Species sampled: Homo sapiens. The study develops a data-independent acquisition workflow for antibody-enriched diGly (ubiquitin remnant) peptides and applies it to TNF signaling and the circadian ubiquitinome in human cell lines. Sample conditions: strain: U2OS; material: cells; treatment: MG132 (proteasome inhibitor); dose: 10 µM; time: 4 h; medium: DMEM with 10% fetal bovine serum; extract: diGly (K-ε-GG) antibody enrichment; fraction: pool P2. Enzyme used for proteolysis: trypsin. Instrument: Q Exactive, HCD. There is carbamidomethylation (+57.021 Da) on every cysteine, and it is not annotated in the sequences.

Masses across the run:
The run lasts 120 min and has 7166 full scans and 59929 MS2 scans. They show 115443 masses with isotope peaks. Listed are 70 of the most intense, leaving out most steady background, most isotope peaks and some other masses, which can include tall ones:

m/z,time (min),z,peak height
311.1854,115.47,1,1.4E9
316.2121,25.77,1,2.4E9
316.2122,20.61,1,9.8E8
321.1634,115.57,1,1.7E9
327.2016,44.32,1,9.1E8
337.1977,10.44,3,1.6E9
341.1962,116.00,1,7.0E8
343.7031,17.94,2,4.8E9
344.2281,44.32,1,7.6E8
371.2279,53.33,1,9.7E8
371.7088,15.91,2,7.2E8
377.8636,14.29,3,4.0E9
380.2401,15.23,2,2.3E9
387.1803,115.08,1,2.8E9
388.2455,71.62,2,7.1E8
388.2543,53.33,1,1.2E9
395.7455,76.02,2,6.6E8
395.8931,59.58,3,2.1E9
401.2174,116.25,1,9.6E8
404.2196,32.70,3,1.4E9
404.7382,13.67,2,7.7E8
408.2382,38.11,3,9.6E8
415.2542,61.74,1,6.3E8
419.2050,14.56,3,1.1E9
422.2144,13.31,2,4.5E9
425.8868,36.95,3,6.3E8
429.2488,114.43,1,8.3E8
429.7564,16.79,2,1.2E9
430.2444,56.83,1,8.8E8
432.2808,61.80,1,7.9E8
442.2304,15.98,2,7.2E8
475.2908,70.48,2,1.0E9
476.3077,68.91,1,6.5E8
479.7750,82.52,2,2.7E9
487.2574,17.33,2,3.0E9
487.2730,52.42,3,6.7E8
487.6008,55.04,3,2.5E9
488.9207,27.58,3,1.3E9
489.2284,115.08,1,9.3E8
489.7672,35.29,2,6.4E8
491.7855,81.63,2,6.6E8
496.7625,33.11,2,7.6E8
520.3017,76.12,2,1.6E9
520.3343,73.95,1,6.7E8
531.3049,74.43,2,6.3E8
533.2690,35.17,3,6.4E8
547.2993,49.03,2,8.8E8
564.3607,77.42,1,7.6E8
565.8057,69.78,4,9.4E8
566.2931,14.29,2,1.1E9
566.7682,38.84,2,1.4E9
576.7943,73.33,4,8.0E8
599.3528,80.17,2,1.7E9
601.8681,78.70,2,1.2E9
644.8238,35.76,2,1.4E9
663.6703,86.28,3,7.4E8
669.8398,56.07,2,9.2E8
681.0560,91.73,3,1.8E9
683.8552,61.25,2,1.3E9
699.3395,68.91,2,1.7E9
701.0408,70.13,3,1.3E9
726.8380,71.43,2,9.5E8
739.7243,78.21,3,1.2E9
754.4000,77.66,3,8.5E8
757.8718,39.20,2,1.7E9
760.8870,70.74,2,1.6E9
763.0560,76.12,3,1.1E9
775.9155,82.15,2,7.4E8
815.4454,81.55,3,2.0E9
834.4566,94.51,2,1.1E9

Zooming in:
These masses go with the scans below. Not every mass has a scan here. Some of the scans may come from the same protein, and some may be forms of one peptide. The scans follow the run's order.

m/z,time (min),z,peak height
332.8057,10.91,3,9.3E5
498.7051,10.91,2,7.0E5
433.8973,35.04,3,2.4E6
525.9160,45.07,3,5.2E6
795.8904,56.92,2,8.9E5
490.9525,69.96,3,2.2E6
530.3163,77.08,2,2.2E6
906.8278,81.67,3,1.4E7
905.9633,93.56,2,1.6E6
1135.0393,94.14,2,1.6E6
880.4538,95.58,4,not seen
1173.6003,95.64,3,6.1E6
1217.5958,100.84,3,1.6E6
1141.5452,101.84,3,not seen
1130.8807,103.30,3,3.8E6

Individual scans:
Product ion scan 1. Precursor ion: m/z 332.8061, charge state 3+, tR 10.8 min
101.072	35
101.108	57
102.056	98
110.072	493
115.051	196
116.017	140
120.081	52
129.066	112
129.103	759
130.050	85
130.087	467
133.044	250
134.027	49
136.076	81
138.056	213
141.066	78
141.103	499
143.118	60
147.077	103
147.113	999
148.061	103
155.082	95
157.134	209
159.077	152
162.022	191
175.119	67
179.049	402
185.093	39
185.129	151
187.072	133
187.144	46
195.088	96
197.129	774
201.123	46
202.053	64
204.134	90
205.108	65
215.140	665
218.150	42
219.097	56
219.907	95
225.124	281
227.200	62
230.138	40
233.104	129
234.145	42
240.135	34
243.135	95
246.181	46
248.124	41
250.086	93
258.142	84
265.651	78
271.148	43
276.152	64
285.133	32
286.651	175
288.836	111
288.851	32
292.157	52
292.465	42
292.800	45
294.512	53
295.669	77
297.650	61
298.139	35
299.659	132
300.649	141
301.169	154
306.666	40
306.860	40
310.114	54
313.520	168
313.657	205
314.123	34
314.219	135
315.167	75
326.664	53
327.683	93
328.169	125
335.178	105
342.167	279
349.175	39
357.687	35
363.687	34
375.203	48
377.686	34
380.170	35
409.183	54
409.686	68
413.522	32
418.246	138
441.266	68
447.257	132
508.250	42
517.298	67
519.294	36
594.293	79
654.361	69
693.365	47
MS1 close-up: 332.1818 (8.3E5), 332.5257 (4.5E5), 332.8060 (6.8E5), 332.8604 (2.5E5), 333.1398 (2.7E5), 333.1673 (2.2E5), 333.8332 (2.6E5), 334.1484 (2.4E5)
Putative peptide: HGK(+114.04)YM(+15.99)AC
Confidence: doubtful, 25%
Source protein: Tubulin alpha-1A chain (TUBA1A, Q71U36) (or a close relative), if the peptide is right
Interpreted peaks:
m/z 179.049: y1
m/z 250.086: y2
m/z 195.088: b2
m/z 300.649: b4(2+)
m/z 409.686: b6(2+)
m/z 110.072: imm(H)
m/z 133.044: imm(C(cam))
m/z 136.076: imm(Y)

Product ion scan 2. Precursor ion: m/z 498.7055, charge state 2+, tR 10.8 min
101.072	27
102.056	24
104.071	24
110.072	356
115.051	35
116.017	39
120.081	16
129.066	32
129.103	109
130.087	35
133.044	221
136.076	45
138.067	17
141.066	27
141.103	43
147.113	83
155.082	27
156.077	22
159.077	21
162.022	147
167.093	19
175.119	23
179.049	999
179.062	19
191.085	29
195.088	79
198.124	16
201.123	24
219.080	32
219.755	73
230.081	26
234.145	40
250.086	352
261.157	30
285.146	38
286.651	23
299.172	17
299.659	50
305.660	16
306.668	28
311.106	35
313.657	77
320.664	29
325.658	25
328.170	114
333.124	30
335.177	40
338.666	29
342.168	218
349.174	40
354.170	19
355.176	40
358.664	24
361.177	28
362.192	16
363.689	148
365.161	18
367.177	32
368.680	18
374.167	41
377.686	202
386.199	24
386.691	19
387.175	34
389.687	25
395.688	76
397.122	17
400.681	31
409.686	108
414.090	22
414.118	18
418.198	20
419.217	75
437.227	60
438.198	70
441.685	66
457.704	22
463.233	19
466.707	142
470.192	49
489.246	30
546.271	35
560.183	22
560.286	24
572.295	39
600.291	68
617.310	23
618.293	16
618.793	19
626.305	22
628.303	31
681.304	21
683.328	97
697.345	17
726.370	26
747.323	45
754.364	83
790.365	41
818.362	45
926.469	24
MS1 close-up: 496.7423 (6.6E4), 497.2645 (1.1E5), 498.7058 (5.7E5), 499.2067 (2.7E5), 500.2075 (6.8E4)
Putative peptide: HGK(+114.04)YM(+15.99)AC
Confidence: confident, 98%
Source protein: Tubulin alpha-1A chain (TUBA1A, Q71U36) (or a close relative)
Interpreted peaks:
m/z 179.049: y1
m/z 250.086: y2
m/z 397.122: y3
m/z 560.183: y4
m/z 195.088: b2
m/z 437.227: b3
m/z 600.291: b4
m/z 747.323: b5
m/z 374.167: b5(2+)
m/z 818.362: b6
m/z 409.686: b6(2+)
m/z 333.124: y3-64
m/z 419.217: b3-18
m/z 683.328: b5-64
m/z 365.161: b5-18(2+)
m/z 754.364: b6-64
m/z 400.681: b6-18(2+)
m/z 167.093: a2
m/z 572.295: a4
m/z 790.365: a6
m/z 466.707: prec-64(2+)
m/z 463.233: internal-GK(+114.04)Y
m/z 110.072: imm(H)
m/z 133.044: imm(C(cam))
m/z 136.076: imm(Y)

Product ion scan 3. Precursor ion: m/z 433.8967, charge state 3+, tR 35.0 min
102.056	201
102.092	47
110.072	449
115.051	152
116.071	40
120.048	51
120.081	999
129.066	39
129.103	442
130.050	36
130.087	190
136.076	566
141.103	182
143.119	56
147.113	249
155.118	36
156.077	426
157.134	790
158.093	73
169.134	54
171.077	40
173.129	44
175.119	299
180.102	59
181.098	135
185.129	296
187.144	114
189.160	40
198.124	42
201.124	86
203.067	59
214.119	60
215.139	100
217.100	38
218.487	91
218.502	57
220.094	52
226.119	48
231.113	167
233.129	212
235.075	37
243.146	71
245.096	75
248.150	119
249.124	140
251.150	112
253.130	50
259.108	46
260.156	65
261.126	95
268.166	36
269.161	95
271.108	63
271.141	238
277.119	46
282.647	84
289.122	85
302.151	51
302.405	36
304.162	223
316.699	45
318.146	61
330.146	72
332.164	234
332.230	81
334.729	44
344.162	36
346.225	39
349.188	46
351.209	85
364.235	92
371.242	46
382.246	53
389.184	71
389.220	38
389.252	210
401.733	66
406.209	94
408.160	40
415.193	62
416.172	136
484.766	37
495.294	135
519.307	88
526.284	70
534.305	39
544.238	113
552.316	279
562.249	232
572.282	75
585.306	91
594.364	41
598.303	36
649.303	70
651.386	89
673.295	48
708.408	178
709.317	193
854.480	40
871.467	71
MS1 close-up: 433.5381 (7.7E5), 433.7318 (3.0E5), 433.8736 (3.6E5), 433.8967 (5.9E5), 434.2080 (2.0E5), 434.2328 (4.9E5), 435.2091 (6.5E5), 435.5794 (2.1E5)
Putative peptide: AIM(+15.99)PYGVYK(+114.04)K
Confidence: confident, 99%
Source protein: Arginyl-tRNA--protein transferase 1 (ATE1, O95260)
Interpreted peaks:
m/z 147.113: y1
m/z 389.252: y2
m/z 552.316: y3
m/z 651.386: y4
m/z 708.408: y5
m/z 871.467: y6
m/z 484.766: y7(2+)
m/z 185.129: b2
m/z 332.164: b3
m/z 649.303: b6
m/z 129.103: y1-18
m/z 130.087: y1-17
m/z 371.242: y2-18
m/z 534.305: y3-18
m/z 268.166: b3-64
m/z 585.306: b6-64
m/z 157.134: a2
m/z 318.146: internal-PYG
m/z 408.160: internal-M(+15.99)PY
m/z 136.076: imm(Y)

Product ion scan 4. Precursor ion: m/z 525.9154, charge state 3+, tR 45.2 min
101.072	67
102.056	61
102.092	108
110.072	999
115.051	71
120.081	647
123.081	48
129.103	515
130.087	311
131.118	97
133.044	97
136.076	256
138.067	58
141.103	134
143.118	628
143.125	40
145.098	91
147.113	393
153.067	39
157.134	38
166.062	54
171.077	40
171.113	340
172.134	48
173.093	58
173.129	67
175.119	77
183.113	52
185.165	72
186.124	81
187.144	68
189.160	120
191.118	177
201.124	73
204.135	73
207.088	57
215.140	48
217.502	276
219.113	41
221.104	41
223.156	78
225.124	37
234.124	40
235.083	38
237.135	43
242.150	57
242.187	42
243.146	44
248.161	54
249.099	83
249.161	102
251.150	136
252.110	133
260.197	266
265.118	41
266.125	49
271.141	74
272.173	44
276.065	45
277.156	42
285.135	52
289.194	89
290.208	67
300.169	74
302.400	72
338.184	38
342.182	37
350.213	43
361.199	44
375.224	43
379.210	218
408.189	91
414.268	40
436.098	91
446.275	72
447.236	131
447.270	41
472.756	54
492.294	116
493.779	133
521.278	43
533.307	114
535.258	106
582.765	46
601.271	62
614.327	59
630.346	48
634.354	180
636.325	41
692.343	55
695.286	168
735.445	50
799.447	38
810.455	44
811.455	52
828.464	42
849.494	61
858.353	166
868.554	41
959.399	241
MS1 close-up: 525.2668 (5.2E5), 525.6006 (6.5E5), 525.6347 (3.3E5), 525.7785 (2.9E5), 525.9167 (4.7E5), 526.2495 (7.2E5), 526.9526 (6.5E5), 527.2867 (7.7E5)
Putative peptide: not identified

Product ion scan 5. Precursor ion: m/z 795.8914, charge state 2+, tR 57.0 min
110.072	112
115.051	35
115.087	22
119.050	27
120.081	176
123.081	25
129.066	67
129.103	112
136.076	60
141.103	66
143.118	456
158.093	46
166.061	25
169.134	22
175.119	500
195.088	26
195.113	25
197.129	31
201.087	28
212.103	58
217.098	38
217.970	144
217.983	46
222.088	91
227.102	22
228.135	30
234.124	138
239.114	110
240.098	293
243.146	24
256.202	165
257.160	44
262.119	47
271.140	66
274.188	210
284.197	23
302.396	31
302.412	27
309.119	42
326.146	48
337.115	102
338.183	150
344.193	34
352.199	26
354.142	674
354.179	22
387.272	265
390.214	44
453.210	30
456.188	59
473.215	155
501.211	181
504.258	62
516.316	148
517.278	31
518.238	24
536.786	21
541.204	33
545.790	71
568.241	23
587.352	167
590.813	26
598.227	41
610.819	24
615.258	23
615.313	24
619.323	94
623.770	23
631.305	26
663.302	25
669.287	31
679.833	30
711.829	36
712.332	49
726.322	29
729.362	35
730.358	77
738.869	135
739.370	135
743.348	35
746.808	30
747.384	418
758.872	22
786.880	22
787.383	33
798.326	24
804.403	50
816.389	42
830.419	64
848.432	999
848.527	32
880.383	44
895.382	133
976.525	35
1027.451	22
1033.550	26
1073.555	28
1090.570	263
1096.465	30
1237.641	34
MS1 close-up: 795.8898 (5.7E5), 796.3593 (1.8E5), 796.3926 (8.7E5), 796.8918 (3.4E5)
Putative peptide: (-17.03)-QQNFK(+114.04)TCAELVR
Confidence: confident, 99%
Source protein: Deaminated glutathione amidase (NIT1, Q86X76)
Interpreted peaks:
m/z 175.119: y1
m/z 274.188: y2
m/z 387.272: y3
m/z 516.316: y4
m/z 587.352: y5
m/z 747.384: y6
m/z 848.432: y7
m/z 1090.570: y8
m/z 545.790: y8(2+)
m/z 1237.641: y9
m/z 619.323: y9(2+)
m/z 240.098: b2
m/z 354.142: b3
m/z 501.211: b4
m/z 743.348: b5
m/z 158.093: y1-17
m/z 257.160: y2-17
m/z 730.358: y6-17
m/z 830.419: y7-18
m/z 536.786: y8-18(2+)
m/z 222.088: b2-18
m/z 337.115: b3-17
m/z 726.322: b5-17
m/z 212.103: a2
m/z 326.146: a3
m/z 473.215: a4
m/z 786.880: prec-18(2+)
m/z 787.383: prec-17(2+)
m/z 201.087: internal-AE
m/z 234.124: internal-NF-28
m/z 262.119: internal-NF
m/z 344.193: internal-K(+114.04)T
m/z 390.214: internal-FK(+114.04)
m/z 504.258: internal-NFK(+114.04)
m/z 120.081: imm(F)

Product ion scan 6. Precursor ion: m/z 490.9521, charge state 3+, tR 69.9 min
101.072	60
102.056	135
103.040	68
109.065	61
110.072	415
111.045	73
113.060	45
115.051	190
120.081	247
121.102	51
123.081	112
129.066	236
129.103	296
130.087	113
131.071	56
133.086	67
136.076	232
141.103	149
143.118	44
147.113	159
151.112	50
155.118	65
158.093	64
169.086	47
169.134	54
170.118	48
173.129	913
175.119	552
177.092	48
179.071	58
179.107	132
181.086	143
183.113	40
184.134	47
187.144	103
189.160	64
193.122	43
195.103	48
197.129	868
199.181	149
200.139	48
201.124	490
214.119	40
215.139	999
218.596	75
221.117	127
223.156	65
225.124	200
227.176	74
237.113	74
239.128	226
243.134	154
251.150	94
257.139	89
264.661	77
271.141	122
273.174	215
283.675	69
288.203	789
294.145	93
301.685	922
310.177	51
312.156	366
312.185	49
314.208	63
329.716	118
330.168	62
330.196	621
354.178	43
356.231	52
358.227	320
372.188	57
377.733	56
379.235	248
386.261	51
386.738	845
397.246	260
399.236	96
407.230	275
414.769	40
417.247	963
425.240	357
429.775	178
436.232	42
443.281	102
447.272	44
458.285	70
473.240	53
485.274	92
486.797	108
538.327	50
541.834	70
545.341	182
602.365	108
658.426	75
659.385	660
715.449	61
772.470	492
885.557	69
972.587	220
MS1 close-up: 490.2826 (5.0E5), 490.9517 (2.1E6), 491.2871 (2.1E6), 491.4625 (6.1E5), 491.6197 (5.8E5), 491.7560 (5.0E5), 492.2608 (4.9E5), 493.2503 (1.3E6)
Putative peptide: QDGVVVTINKK(+114.04)R
Confidence: doubtful, 35%
Source protein: Inter-alpha-trypsin inhibitor heavy chain H1 (ITIH1, P19827), if the peptide is right
Interpreted peaks:
m/z 175.119: y1
m/z 417.247: y2
m/z 545.341: y3
m/z 273.174: y3(2+)
m/z 659.385: y4
m/z 330.196: y4(2+)
m/z 772.470: y5
m/z 386.738: y5(2+)
m/z 972.587: y7
m/z 486.797: y7(2+)
m/z 158.093: y1-17
m/z 264.661: y3-17(2+)
m/z 101.072: a1
m/z 485.274: prec-17(3+)

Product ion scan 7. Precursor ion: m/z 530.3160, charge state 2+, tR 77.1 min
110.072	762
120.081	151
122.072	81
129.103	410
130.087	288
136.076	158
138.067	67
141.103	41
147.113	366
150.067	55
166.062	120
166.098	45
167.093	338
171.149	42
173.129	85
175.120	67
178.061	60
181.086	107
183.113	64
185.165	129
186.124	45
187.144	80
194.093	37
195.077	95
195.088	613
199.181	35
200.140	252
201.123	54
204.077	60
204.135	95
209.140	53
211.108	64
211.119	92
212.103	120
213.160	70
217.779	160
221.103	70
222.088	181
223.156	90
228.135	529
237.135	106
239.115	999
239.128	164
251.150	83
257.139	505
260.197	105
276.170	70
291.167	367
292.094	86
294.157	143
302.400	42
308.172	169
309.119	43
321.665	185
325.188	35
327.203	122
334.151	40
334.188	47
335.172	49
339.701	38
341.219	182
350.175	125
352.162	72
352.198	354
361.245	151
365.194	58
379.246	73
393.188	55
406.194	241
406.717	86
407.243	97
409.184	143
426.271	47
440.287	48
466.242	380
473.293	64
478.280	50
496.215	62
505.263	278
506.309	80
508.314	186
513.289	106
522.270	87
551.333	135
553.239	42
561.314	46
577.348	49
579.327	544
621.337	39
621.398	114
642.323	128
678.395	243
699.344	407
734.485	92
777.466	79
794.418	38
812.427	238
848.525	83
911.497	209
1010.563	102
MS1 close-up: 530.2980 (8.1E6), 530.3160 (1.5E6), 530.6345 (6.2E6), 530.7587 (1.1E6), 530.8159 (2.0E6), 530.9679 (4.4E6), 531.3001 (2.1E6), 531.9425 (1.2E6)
Putative peptide: NPNLLFTLK
Confidence: fairly confident, 90%
Source protein: Ran-binding protein 9 (RANBP9, Q96S59)
Interpreted peaks:
m/z 147.113: y1
m/z 260.197: y2
m/z 361.245: y3
m/z 508.314: y4
m/z 621.398: y5
m/z 734.485: y6
m/z 848.525: y7
m/z 473.293: y8(2+)
m/z 212.103: b2
m/z 129.103: y1-18
m/z 130.087: y1-17
m/z 194.093: b2-18
m/z 195.077: b2-17
m/z 309.119: b3-17
m/z 120.081: imm(F)

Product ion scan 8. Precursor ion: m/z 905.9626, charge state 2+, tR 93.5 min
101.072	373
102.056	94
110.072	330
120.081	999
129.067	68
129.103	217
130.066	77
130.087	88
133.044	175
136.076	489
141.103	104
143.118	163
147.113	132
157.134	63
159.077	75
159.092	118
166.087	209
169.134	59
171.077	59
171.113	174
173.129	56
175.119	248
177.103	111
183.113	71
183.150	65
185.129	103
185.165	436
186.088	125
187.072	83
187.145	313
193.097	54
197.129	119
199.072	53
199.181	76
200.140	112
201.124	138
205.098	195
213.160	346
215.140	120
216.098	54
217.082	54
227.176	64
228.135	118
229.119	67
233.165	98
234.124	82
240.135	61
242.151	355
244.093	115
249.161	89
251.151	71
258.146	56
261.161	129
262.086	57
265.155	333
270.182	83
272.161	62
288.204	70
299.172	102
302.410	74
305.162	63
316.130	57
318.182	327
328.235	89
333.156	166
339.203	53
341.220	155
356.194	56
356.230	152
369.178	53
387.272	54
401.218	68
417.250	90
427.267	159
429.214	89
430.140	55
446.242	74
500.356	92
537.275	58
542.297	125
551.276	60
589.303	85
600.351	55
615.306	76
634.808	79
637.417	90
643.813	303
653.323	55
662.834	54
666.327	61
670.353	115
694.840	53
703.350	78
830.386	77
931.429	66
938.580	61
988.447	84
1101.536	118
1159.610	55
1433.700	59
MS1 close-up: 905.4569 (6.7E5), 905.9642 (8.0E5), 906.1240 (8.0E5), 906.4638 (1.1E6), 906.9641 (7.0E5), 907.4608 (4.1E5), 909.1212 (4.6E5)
Putative peptide: K(+114.04)LADQCTGLQGFLVF
Confidence: confident, 99%
Source protein: Tubulin alpha-1A chain (TUBA1A, Q71U36) (or a close relative)
Interpreted peaks:
m/z 166.087: y1
m/z 265.155: y2
m/z 356.230: b2
m/z 427.267: b3
m/z 542.297: b4
m/z 670.353: b5
m/z 830.386: b6
m/z 931.429: b7
m/z 988.447: b8
m/z 1101.536: b9
m/z 551.276: b9(2+)
m/z 615.306: b10(2+)
m/z 643.813: b11(2+)
m/z 1433.700: b12
m/z 339.203: b2-17
m/z 653.323: b5-17
m/z 634.808: b11-18(2+)
m/z 328.235: a2
m/z 272.161: internal-TGL
m/z 299.172: internal-GLQ
m/z 318.182: internal-GFL
m/z 333.156: internal-QGF
m/z 356.194: internal-GLQG
m/z 417.250: internal-GFLV
m/z 446.242: internal-LQGF
m/z 101.072: imm(Q)
m/z 120.081: imm(F)
m/z 133.044: imm(C(cam))

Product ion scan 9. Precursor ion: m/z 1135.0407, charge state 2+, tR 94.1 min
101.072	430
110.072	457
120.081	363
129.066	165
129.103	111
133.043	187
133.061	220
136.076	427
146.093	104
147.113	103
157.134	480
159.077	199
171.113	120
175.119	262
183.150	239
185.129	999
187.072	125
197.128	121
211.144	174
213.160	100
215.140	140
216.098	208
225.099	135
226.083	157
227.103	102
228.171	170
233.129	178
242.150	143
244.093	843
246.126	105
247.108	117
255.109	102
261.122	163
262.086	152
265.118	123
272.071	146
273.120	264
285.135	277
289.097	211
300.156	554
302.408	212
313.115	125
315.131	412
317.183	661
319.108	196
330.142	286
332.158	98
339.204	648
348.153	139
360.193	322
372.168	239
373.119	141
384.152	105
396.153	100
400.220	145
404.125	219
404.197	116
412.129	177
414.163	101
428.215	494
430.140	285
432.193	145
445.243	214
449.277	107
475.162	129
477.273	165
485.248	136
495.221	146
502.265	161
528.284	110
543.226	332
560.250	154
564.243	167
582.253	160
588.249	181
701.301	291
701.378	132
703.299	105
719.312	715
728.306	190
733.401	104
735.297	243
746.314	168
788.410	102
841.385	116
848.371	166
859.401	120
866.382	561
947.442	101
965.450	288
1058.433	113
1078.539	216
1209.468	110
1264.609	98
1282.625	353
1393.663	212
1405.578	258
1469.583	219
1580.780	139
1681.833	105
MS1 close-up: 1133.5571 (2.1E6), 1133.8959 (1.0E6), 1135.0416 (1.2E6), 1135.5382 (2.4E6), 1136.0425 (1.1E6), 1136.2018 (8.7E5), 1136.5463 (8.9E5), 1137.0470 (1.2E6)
Putative peptide: LADQCTGLQGFLVFHSFGGGTG
Confidence: confident, 99%
Source protein: Tubulin alpha-1A chain (TUBA1A, Q71U36) (or a close relative)
Interpreted peaks:
m/z 348.153: y5
m/z 495.221: y6
m/z 582.253: y7
m/z 719.312: y8
m/z 866.382: y9
m/z 965.450: y10
m/z 1078.539: y11
m/z 1282.625: y13
m/z 1580.780: y16
m/z 1681.833: y17
m/z 185.129: b2
m/z 300.156: b3
m/z 428.215: b4
m/z 588.249: b5
m/z 746.314: b7
m/z 859.401: b8
m/z 159.077: y2-18
m/z 216.098: y3-18
m/z 273.120: y4-18
m/z 330.142: y5-18
m/z 564.243: y7-18
m/z 701.301: y8-18
m/z 848.371: y9-18
m/z 947.442: y10-18
m/z 1264.609: y13-18
m/z 1393.663: y14-17
m/z 728.306: b7-18
m/z 841.385: b8-18
m/z 157.134: a2
m/z 400.220: a4
m/z 560.250: a5
m/z 315.131: internal-ADQ
m/z 319.108: internal-CTG
m/z 372.168: internal-FHS
m/z 404.125: internal-DQC
m/z 432.193: internal-CTGL
m/z 475.162: internal-ADQC
m/z 101.072: imm(Q)
m/z 110.072: imm(H)
m/z 120.081: imm(F)
m/z 133.043: imm(C(cam))

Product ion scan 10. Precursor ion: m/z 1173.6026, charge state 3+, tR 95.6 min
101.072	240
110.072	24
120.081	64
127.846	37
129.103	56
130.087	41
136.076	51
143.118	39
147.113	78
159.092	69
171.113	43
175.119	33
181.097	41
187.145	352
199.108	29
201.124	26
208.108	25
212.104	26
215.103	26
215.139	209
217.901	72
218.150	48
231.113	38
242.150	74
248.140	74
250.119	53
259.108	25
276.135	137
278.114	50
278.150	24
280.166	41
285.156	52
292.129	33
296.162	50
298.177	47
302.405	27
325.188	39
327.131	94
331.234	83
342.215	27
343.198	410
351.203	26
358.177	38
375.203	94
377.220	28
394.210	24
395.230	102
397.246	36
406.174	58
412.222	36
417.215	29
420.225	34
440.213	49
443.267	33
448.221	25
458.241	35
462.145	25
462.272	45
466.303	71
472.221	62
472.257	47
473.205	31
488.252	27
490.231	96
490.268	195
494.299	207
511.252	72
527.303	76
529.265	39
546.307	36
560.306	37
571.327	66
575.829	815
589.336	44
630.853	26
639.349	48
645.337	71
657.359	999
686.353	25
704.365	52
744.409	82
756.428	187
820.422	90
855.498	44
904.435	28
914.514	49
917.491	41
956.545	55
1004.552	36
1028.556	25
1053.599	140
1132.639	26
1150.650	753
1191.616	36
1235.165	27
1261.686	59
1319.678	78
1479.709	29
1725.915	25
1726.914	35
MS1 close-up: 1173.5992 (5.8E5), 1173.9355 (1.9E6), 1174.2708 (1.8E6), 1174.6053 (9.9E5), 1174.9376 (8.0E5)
Putative peptide: TIQFVDWCPTGFK(+114.04)VGINYQPPTVVPGGDLAK
Confidence: confident, 99%
Source protein: Tubulin alpha-1A chain (TUBA1A, Q71U36) (or a close relative)
Interpreted peaks:
m/z 147.113: y1
m/z 218.150: y2
m/z 331.234: y3
m/z 560.306: y6
m/z 657.359: y7
m/z 756.428: y8
m/z 855.498: y9
m/z 956.545: y10
m/z 1053.599: y11
m/z 527.303: y11(2+)
m/z 1150.650: y12
m/z 575.829: y12(2+)
m/z 1725.915: y17
m/z 1235.165: y23(2+)
m/z 215.139: b2
m/z 343.198: b3
m/z 490.268: b4
m/z 589.336: b5
m/z 704.365: b6
m/z 129.103: y1-18
m/z 130.087: y1-17
m/z 201.124: y2-17
m/z 639.349: y7-18
m/z 1132.639: y12-18
m/z 1261.686: y13-17
m/z 630.853: y13-18(2+)
m/z 325.188: b3-18
m/z 472.257: b4-18
m/z 571.327: b5-18
m/z 686.353: b6-18
m/z 187.145: a2
m/z 462.272: a4
m/z 143.118: internal-GI-28
m/z 171.113: internal-GI
m/z 181.097: internal-PT-18
m/z 199.108: internal-PT
m/z 212.104: internal-PGG
m/z 215.103: internal-VD
m/z 242.150: internal-IQ
m/z 248.140: internal-QF-28
m/z 250.119: internal-NY-28
m/z 276.135: internal-QF
m/z 278.114: internal-NY
m/z 278.150: internal-PPT-18
m/z 280.166: internal-PTV-18
m/z 285.156: internal-GIN
m/z 292.129: internal-YQ
m/z 296.162: internal-PPT
m/z 298.177: internal-PTV
m/z 327.131: internal-PGGD
m/z 342.215: internal-K(+114.04)V
m/z 375.203: internal-QFV
m/z 395.230: internal-PPTV
m/z 397.246: internal-PTVV
m/z 406.174: internal-NYQ
m/z 440.213: internal-PGGDL
m/z 448.221: internal-GINY
m/z 462.145: internal-DWC
m/z 490.231: internal-QFVD
m/z 494.299: internal-PPTVV
m/z 511.252: internal-PGGDLA
m/z 546.307: internal-GFK(+114.04)V
m/z 645.337: internal-PTGFK(+114.04)
m/z 744.409: internal-PTGFK(+114.04)V
m/z 101.072: imm(Q)
m/z 120.081: imm(F)
m/z 136.076: imm(Y)
m/z 159.092: imm(W)
m/z 1726.914: y17 isotope

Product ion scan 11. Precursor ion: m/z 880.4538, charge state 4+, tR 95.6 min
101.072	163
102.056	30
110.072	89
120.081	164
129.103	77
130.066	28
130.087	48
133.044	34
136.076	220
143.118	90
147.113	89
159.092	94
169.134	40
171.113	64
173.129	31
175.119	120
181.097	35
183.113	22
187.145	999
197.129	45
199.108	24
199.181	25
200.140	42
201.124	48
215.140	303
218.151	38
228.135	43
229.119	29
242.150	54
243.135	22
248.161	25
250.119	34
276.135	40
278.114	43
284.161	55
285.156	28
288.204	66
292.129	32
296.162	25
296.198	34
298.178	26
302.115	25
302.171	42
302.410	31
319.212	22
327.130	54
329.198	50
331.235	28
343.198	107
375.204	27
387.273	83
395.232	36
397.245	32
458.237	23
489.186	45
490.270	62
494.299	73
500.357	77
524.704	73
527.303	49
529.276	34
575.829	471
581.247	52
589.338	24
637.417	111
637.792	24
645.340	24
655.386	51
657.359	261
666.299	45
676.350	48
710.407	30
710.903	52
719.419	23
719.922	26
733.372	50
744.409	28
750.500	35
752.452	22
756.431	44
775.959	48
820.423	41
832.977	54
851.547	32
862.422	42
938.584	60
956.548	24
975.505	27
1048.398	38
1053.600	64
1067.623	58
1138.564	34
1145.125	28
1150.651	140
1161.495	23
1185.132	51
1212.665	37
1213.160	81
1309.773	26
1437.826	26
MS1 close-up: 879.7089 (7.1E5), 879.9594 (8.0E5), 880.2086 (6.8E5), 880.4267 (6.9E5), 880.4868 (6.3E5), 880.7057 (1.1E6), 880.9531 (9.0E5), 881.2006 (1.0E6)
Same neutral mass as scan 10, in a different charge state and at about the same time. The peaks in common include that scan's y3, y7, y8, y10, y11, y11(2+), y12 and y12(2+).
Putative peptide: TIQFVDWCPTGFK(+114.04)VGINYQPPTVVPGGDLAK
Confidence: fairly confident, 90%
Source protein: Tubulin alpha-1A chain (TUBA1A, Q71U36) (or a close relative)
Interpreted peaks:
m/z 147.113: y1
m/z 218.151: y2
m/z 331.235: y3
m/z 657.359: y7
m/z 756.431: y8
m/z 956.548: y10
m/z 1053.600: y11
m/z 527.303: y11(2+)
m/z 1150.651: y12
m/z 575.829: y12(2+)
m/z 215.140: b2
m/z 343.198: b3
m/z 490.270: b4
m/z 589.338: b5
m/z 129.103: y1-18
m/z 130.087: y1-17
m/z 200.140: y2-18
m/z 201.124: y2-17
m/z 197.129: b2-18
m/z 187.145: a2
m/z 143.118: internal-GI-28
m/z 171.113: internal-GI
m/z 181.097: internal-PT-18
m/z 199.108: internal-PT
m/z 228.135: internal-IN
m/z 229.119: internal-DL
m/z 242.150: internal-IQ
m/z 250.119: internal-NY-28
m/z 276.135: internal-QF
m/z 278.114: internal-NY
m/z 285.156: internal-GIN
m/z 292.129: internal-YQ
m/z 296.162: internal-PPT
m/z 296.198: internal-VVP
m/z 298.178: internal-PTV
m/z 302.115: internal-DW
m/z 327.130: internal-PGGD
m/z 375.204: internal-QFV
m/z 395.232: internal-PPTV
m/z 397.245: internal-PTVV
m/z 494.299: internal-PPTVV
m/z 645.340: internal-PTGFK(+114.04)
m/z 744.409: internal-PTGFK(+114.04)V
m/z 101.072: imm(Q)
m/z 120.081: imm(F)
m/z 133.044: imm(C(cam))
m/z 136.076: imm(Y)
m/z 159.092: imm(W)

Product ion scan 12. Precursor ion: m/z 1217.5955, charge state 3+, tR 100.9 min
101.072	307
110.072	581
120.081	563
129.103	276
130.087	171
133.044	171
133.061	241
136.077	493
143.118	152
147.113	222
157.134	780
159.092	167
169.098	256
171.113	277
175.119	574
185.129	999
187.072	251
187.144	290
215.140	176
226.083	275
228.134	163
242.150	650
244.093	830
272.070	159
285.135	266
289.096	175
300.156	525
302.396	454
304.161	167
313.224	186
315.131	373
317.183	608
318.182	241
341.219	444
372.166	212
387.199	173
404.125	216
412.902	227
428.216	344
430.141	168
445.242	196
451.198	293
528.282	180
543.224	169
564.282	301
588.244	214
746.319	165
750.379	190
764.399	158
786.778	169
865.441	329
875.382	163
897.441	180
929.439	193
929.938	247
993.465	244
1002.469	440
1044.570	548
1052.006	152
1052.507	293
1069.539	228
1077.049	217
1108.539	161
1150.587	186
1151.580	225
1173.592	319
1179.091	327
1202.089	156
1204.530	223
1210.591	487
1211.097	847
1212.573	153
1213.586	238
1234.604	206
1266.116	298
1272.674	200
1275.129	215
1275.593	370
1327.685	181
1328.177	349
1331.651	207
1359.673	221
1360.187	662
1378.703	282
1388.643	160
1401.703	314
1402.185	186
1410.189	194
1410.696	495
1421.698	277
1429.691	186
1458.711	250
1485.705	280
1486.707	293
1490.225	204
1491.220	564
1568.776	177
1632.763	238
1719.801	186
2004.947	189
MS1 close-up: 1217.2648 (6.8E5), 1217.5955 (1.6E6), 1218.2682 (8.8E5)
Putative peptide: K(+114.04)LADQCTGLQGFLVFHSFGGGTGSGFTSLLM(+15.99)ER selected as M+2
Confidence: confident, 98%
Source protein: Tubulin alpha-1A chain (TUBA1A, Q71U36) (or a close relative)
Interpreted peaks:
m/z 175.119: y1
m/z 304.161: y2
m/z 451.198: y3
m/z 564.282: y4
m/z 764.399: y6
m/z 865.441: y7
m/z 1069.539: y9
m/z 1213.586: y11
m/z 1485.705: y15
m/z 1632.763: y16
m/z 1719.801: y17
m/z 1002.469: y19(2+)
m/z 1052.006: y20(2+)
m/z 1108.539: y21(2+)
m/z 1210.591: y23(2+)
m/z 1359.673: y26(2+)
m/z 1410.189: y27(2+)
m/z 1490.225: y28(2+)
m/z 1486.707: b28(2+)
m/z 387.199: y3-64
m/z 1052.507: y9-17
m/z 1421.698: y15-64
m/z 1568.776: y16-64
m/z 993.465: y19-18(2+)
m/z 1202.089: y23-17(2+)
m/z 1266.116: y24-17(2+)
m/z 1212.573: b10-17
m/z 300.156: internal-LAD
m/z 315.131: internal-ADQ
m/z 318.182: internal-GFL
m/z 372.166: internal-FHS
m/z 404.125: internal-DQC
m/z 428.216: internal-LADQ
m/z 101.072: imm(Q)
m/z 110.072: imm(H)
m/z 120.081: imm(F)
m/z 133.044: imm(C(cam))
m/z 1211.097: y23(2+) isotope
m/z 1410.696: y27(2+) isotope

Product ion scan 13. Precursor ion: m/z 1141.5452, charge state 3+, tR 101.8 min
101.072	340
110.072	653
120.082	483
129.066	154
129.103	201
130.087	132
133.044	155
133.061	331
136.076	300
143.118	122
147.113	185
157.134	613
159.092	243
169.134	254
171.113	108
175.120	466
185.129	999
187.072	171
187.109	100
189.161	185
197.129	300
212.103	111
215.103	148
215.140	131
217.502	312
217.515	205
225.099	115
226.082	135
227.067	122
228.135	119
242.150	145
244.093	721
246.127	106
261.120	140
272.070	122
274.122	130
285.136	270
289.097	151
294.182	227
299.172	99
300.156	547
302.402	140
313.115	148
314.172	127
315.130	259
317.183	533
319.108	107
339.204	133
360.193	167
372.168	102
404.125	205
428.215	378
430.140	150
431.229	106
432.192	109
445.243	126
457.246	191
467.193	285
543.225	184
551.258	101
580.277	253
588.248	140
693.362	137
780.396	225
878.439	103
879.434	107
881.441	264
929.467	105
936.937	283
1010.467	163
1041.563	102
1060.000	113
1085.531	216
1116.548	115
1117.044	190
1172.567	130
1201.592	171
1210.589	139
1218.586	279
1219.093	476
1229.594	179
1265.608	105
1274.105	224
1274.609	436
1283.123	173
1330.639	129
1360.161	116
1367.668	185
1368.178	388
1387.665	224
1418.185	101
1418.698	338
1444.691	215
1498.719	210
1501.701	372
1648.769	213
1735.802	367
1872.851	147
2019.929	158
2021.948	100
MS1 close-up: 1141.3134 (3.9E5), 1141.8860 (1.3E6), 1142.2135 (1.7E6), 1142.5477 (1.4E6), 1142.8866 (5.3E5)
Compared with scan 9, the neutral mass is about 1153.55 Da heavier. Shared peaks include that scan's b2, b3, b4 and b5. Shifted by that mass: that scan's y5 to 1501.701 (y15 here), y6 to 1648.769 (y16 here), y7 to 1735.802 (y17 here), y8 to 1872.851 (y18 here), y9 to 2019.929 (y19 here).
Putative peptide: LADQCTGLQGFLVFHSFGGGTGSGFTSLLM(+31.99)ER
Confidence: fairly confident, 85%
Source protein: Tubulin alpha-1A chain (TUBA1A, Q71U36) (or a close relative)
Interpreted peaks:
m/z 175.120: y1
m/z 467.193: y3
m/z 580.277: y4
m/z 693.362: y5
m/z 780.396: y6
m/z 881.441: y7
m/z 1085.531: y9
m/z 1172.567: y10
m/z 1229.594: y11
m/z 1330.639: y12
m/z 1387.665: y13
m/z 1444.691: y14
m/z 1501.701: y15
m/z 1648.769: y16
m/z 1735.802: y17
m/z 1872.851: y18
m/z 936.937: y18(2+)
m/z 2019.929: y19
m/z 1010.467: y19(2+)
m/z 1060.000: y20(2+)
m/z 1116.548: y21(2+)
m/z 1218.586: y23(2+)
m/z 1367.668: y26(2+)
m/z 1418.185: y27(2+)
m/z 185.129: b2
m/z 300.156: b3
m/z 428.215: b4
m/z 588.248: b5
m/z 225.099: y3-18(2+)
m/z 1274.105: y24-17(2+)
m/z 1117.044: b22-18(2+)
m/z 157.134: a2
m/z 143.118: internal-GL-28
m/z 171.113: internal-GL
m/z 187.072: internal-AD
m/z 242.150: internal-LQ
m/z 244.093: internal-DQ
m/z 285.136: internal-FH
m/z 289.097: internal-QC
m/z 299.172: internal-GLQ
m/z 315.130: internal-ADQ
m/z 319.108: internal-CTG
m/z 372.168: internal-FHS
m/z 404.125: internal-DQC
m/z 432.192: internal-CTGL
m/z 101.072: imm(Q)
m/z 110.072: imm(H)
m/z 120.082: imm(F)
m/z 133.044: imm(C(cam))
m/z 1219.093: y23(2+) isotope
m/z 1274.609: y24-17(2+) isotope
m/z 1368.178: y26(2+) isotope

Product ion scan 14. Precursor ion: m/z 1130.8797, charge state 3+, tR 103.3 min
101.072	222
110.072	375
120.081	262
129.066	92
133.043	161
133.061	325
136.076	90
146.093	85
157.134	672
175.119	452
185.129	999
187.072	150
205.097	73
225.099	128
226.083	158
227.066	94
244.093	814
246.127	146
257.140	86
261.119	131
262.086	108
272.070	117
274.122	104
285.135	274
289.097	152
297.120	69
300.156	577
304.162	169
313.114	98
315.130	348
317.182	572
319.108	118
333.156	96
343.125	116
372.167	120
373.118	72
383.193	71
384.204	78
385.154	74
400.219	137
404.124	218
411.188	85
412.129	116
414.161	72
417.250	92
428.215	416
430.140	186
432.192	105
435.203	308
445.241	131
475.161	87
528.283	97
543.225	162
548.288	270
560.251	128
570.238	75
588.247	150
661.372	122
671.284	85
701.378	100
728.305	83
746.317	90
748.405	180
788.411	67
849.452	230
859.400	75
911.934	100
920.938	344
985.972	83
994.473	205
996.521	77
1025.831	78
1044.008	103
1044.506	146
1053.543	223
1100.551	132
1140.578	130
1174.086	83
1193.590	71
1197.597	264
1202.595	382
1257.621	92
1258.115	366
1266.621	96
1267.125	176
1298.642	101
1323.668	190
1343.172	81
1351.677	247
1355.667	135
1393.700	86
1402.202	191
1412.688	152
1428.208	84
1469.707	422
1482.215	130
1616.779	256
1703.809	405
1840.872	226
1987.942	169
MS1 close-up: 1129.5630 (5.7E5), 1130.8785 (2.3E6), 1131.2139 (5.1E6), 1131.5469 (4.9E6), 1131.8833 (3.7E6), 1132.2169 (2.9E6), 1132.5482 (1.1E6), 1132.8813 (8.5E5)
Against scan 13, the neutral mass is about 32.00 Da lighter. The peaks in common include scan 13's b2, b3, b4, b5 and y1. Shifted by that mass: scan 13's y3 to 435.203, y4 to 548.288, y5 to 661.372, y6 to 748.405, y7 to 849.452.
Putative peptide: LADQCTGLQGFLVFHSFGGGTGSGFTSLLMER
Confidence: confident, 99%
Source protein: Tubulin alpha-1A chain (TUBA1A, Q71U36) (or a close relative)
Interpreted peaks:
m/z 175.119: y1
m/z 304.162: y2
m/z 435.203: y3
m/z 548.288: y4
m/z 661.372: y5
m/z 748.405: y6
m/z 849.452: y7
m/z 996.521: y8
m/z 1053.543: y9
m/z 1140.578: y10
m/z 1197.597: y11
m/z 1298.642: y12
m/z 1355.667: y13
m/z 1412.688: y14
m/z 1469.707: y15
m/z 1616.779: y16
m/z 1703.809: y17
m/z 1840.872: y18
m/z 920.938: y18(2+)
m/z 1987.942: y19
m/z 994.473: y19(2+)
m/z 1044.008: y20(2+)
m/z 1100.551: y21(2+)
m/z 1174.086: y22(2+)
m/z 1202.595: y23(2+)
m/z 1266.621: y24(2+)
m/z 1351.677: y26(2+)
m/z 1402.202: y27(2+)
m/z 1482.215: y28(2+)
m/z 185.129: b2
m/z 300.156: b3
m/z 428.215: b4
m/z 588.247: b5
m/z 746.317: b7
m/z 859.400: b8
m/z 911.934: y18-18(2+)
m/z 1193.590: y23-18(2+)
m/z 1257.621: y24-18(2+)
m/z 1258.115: y24-17(2+)
m/z 1343.172: y26-17(2+)
m/z 1393.700: y27-17(2+)
m/z 411.188: b4-17
m/z 570.238: b5-18
m/z 671.284: b6-18
m/z 728.305: b7-18
m/z 157.134: a2
m/z 400.219: a4
m/z 560.251: a5
m/z 187.072: internal-AD
m/z 205.097: internal-GF
m/z 225.099: internal-HS
m/z 244.093: internal-DQ
m/z 257.140: internal-FH-28
m/z 262.086: internal-CT
m/z 285.135: internal-FH
m/z 289.097: internal-QC
m/z 315.130: internal-ADQ
m/z 319.108: internal-CTG
m/z 333.156: internal-QGF
m/z 372.167: internal-FHS
m/z 384.204: internal-VFH
m/z 404.124: internal-DQC
m/z 417.250: internal-GFLV
m/z 432.192: internal-CTGL
m/z 475.161: internal-ADQC
m/z 101.072: imm(Q)
m/z 110.072: imm(H)
m/z 120.081: imm(F)
m/z 133.043: imm(C(cam))
m/z 1044.506: y20(2+) isotope
m/z 1267.125: y24(2+) isotope

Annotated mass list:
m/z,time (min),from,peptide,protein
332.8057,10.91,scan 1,HGK(+114.04)YM(+15.99)AC (only a guess),"TUBA1A (or a close relative), if the peptide is right"
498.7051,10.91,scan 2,HGK(+114.04)YM(+15.99)AC,TUBA1A (or a close relative)
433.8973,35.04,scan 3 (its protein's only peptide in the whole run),AIM(+15.99)PYGVYK(+114.04)K,ATE1 (rests on one peptide)
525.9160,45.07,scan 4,unlabelled,-
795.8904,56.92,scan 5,(-17.03)-QQNFK(+114.04)TCAELVR,NIT1
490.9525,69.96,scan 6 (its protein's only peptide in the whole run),QDGVVVTINKK(+114.04)R (only a guess),"ITIH1, if the peptide is right (rests on one peptide)"
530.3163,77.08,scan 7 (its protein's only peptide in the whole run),NPNLLFTLK,RANBP9 (rests on one peptide)
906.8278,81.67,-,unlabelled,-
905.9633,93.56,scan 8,K(+114.04)LADQCTGLQGFLVF,TUBA1A (or a close relative)
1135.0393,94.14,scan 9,LADQCTGLQGFLVFHSFGGGTG,TUBA1A (or a close relative)
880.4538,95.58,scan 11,TIQFVDWCPTGFK(+114.04)VGINYQPPTVVPGGDLAK,TUBA1A (or a close relative)
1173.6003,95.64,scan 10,TIQFVDWCPTGFK(+114.04)VGINYQPPTVVPGGDLAK,TUBA1A (or a close relative)
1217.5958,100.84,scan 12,K(+114.04)LADQCTGLQGFLVFHSFGGGTGSGFTSLLM(+15.99)ER selected as M+2,TUBA1A (or a close relative)
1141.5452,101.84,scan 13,LADQCTGLQGFLVFHSFGGGTGSGFTSLLM(+31.99)ER,TUBA1A (or a close relative)
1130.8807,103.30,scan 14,LADQCTGLQGFLVFHSFGGGTGSGFTSLLMER,TUBA1A (or a close relative)

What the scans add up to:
- Scans 2, 8, 9, 10, 11, 12, 13 and 14: 6 peptides of Tubulin alpha-1A chain (TUBA1A, Q71U36). These scans cover residues 124-156, 309-315 and 340-370 of its 451 residues. Each could also come from a close relative. Scan 1 may belong here too.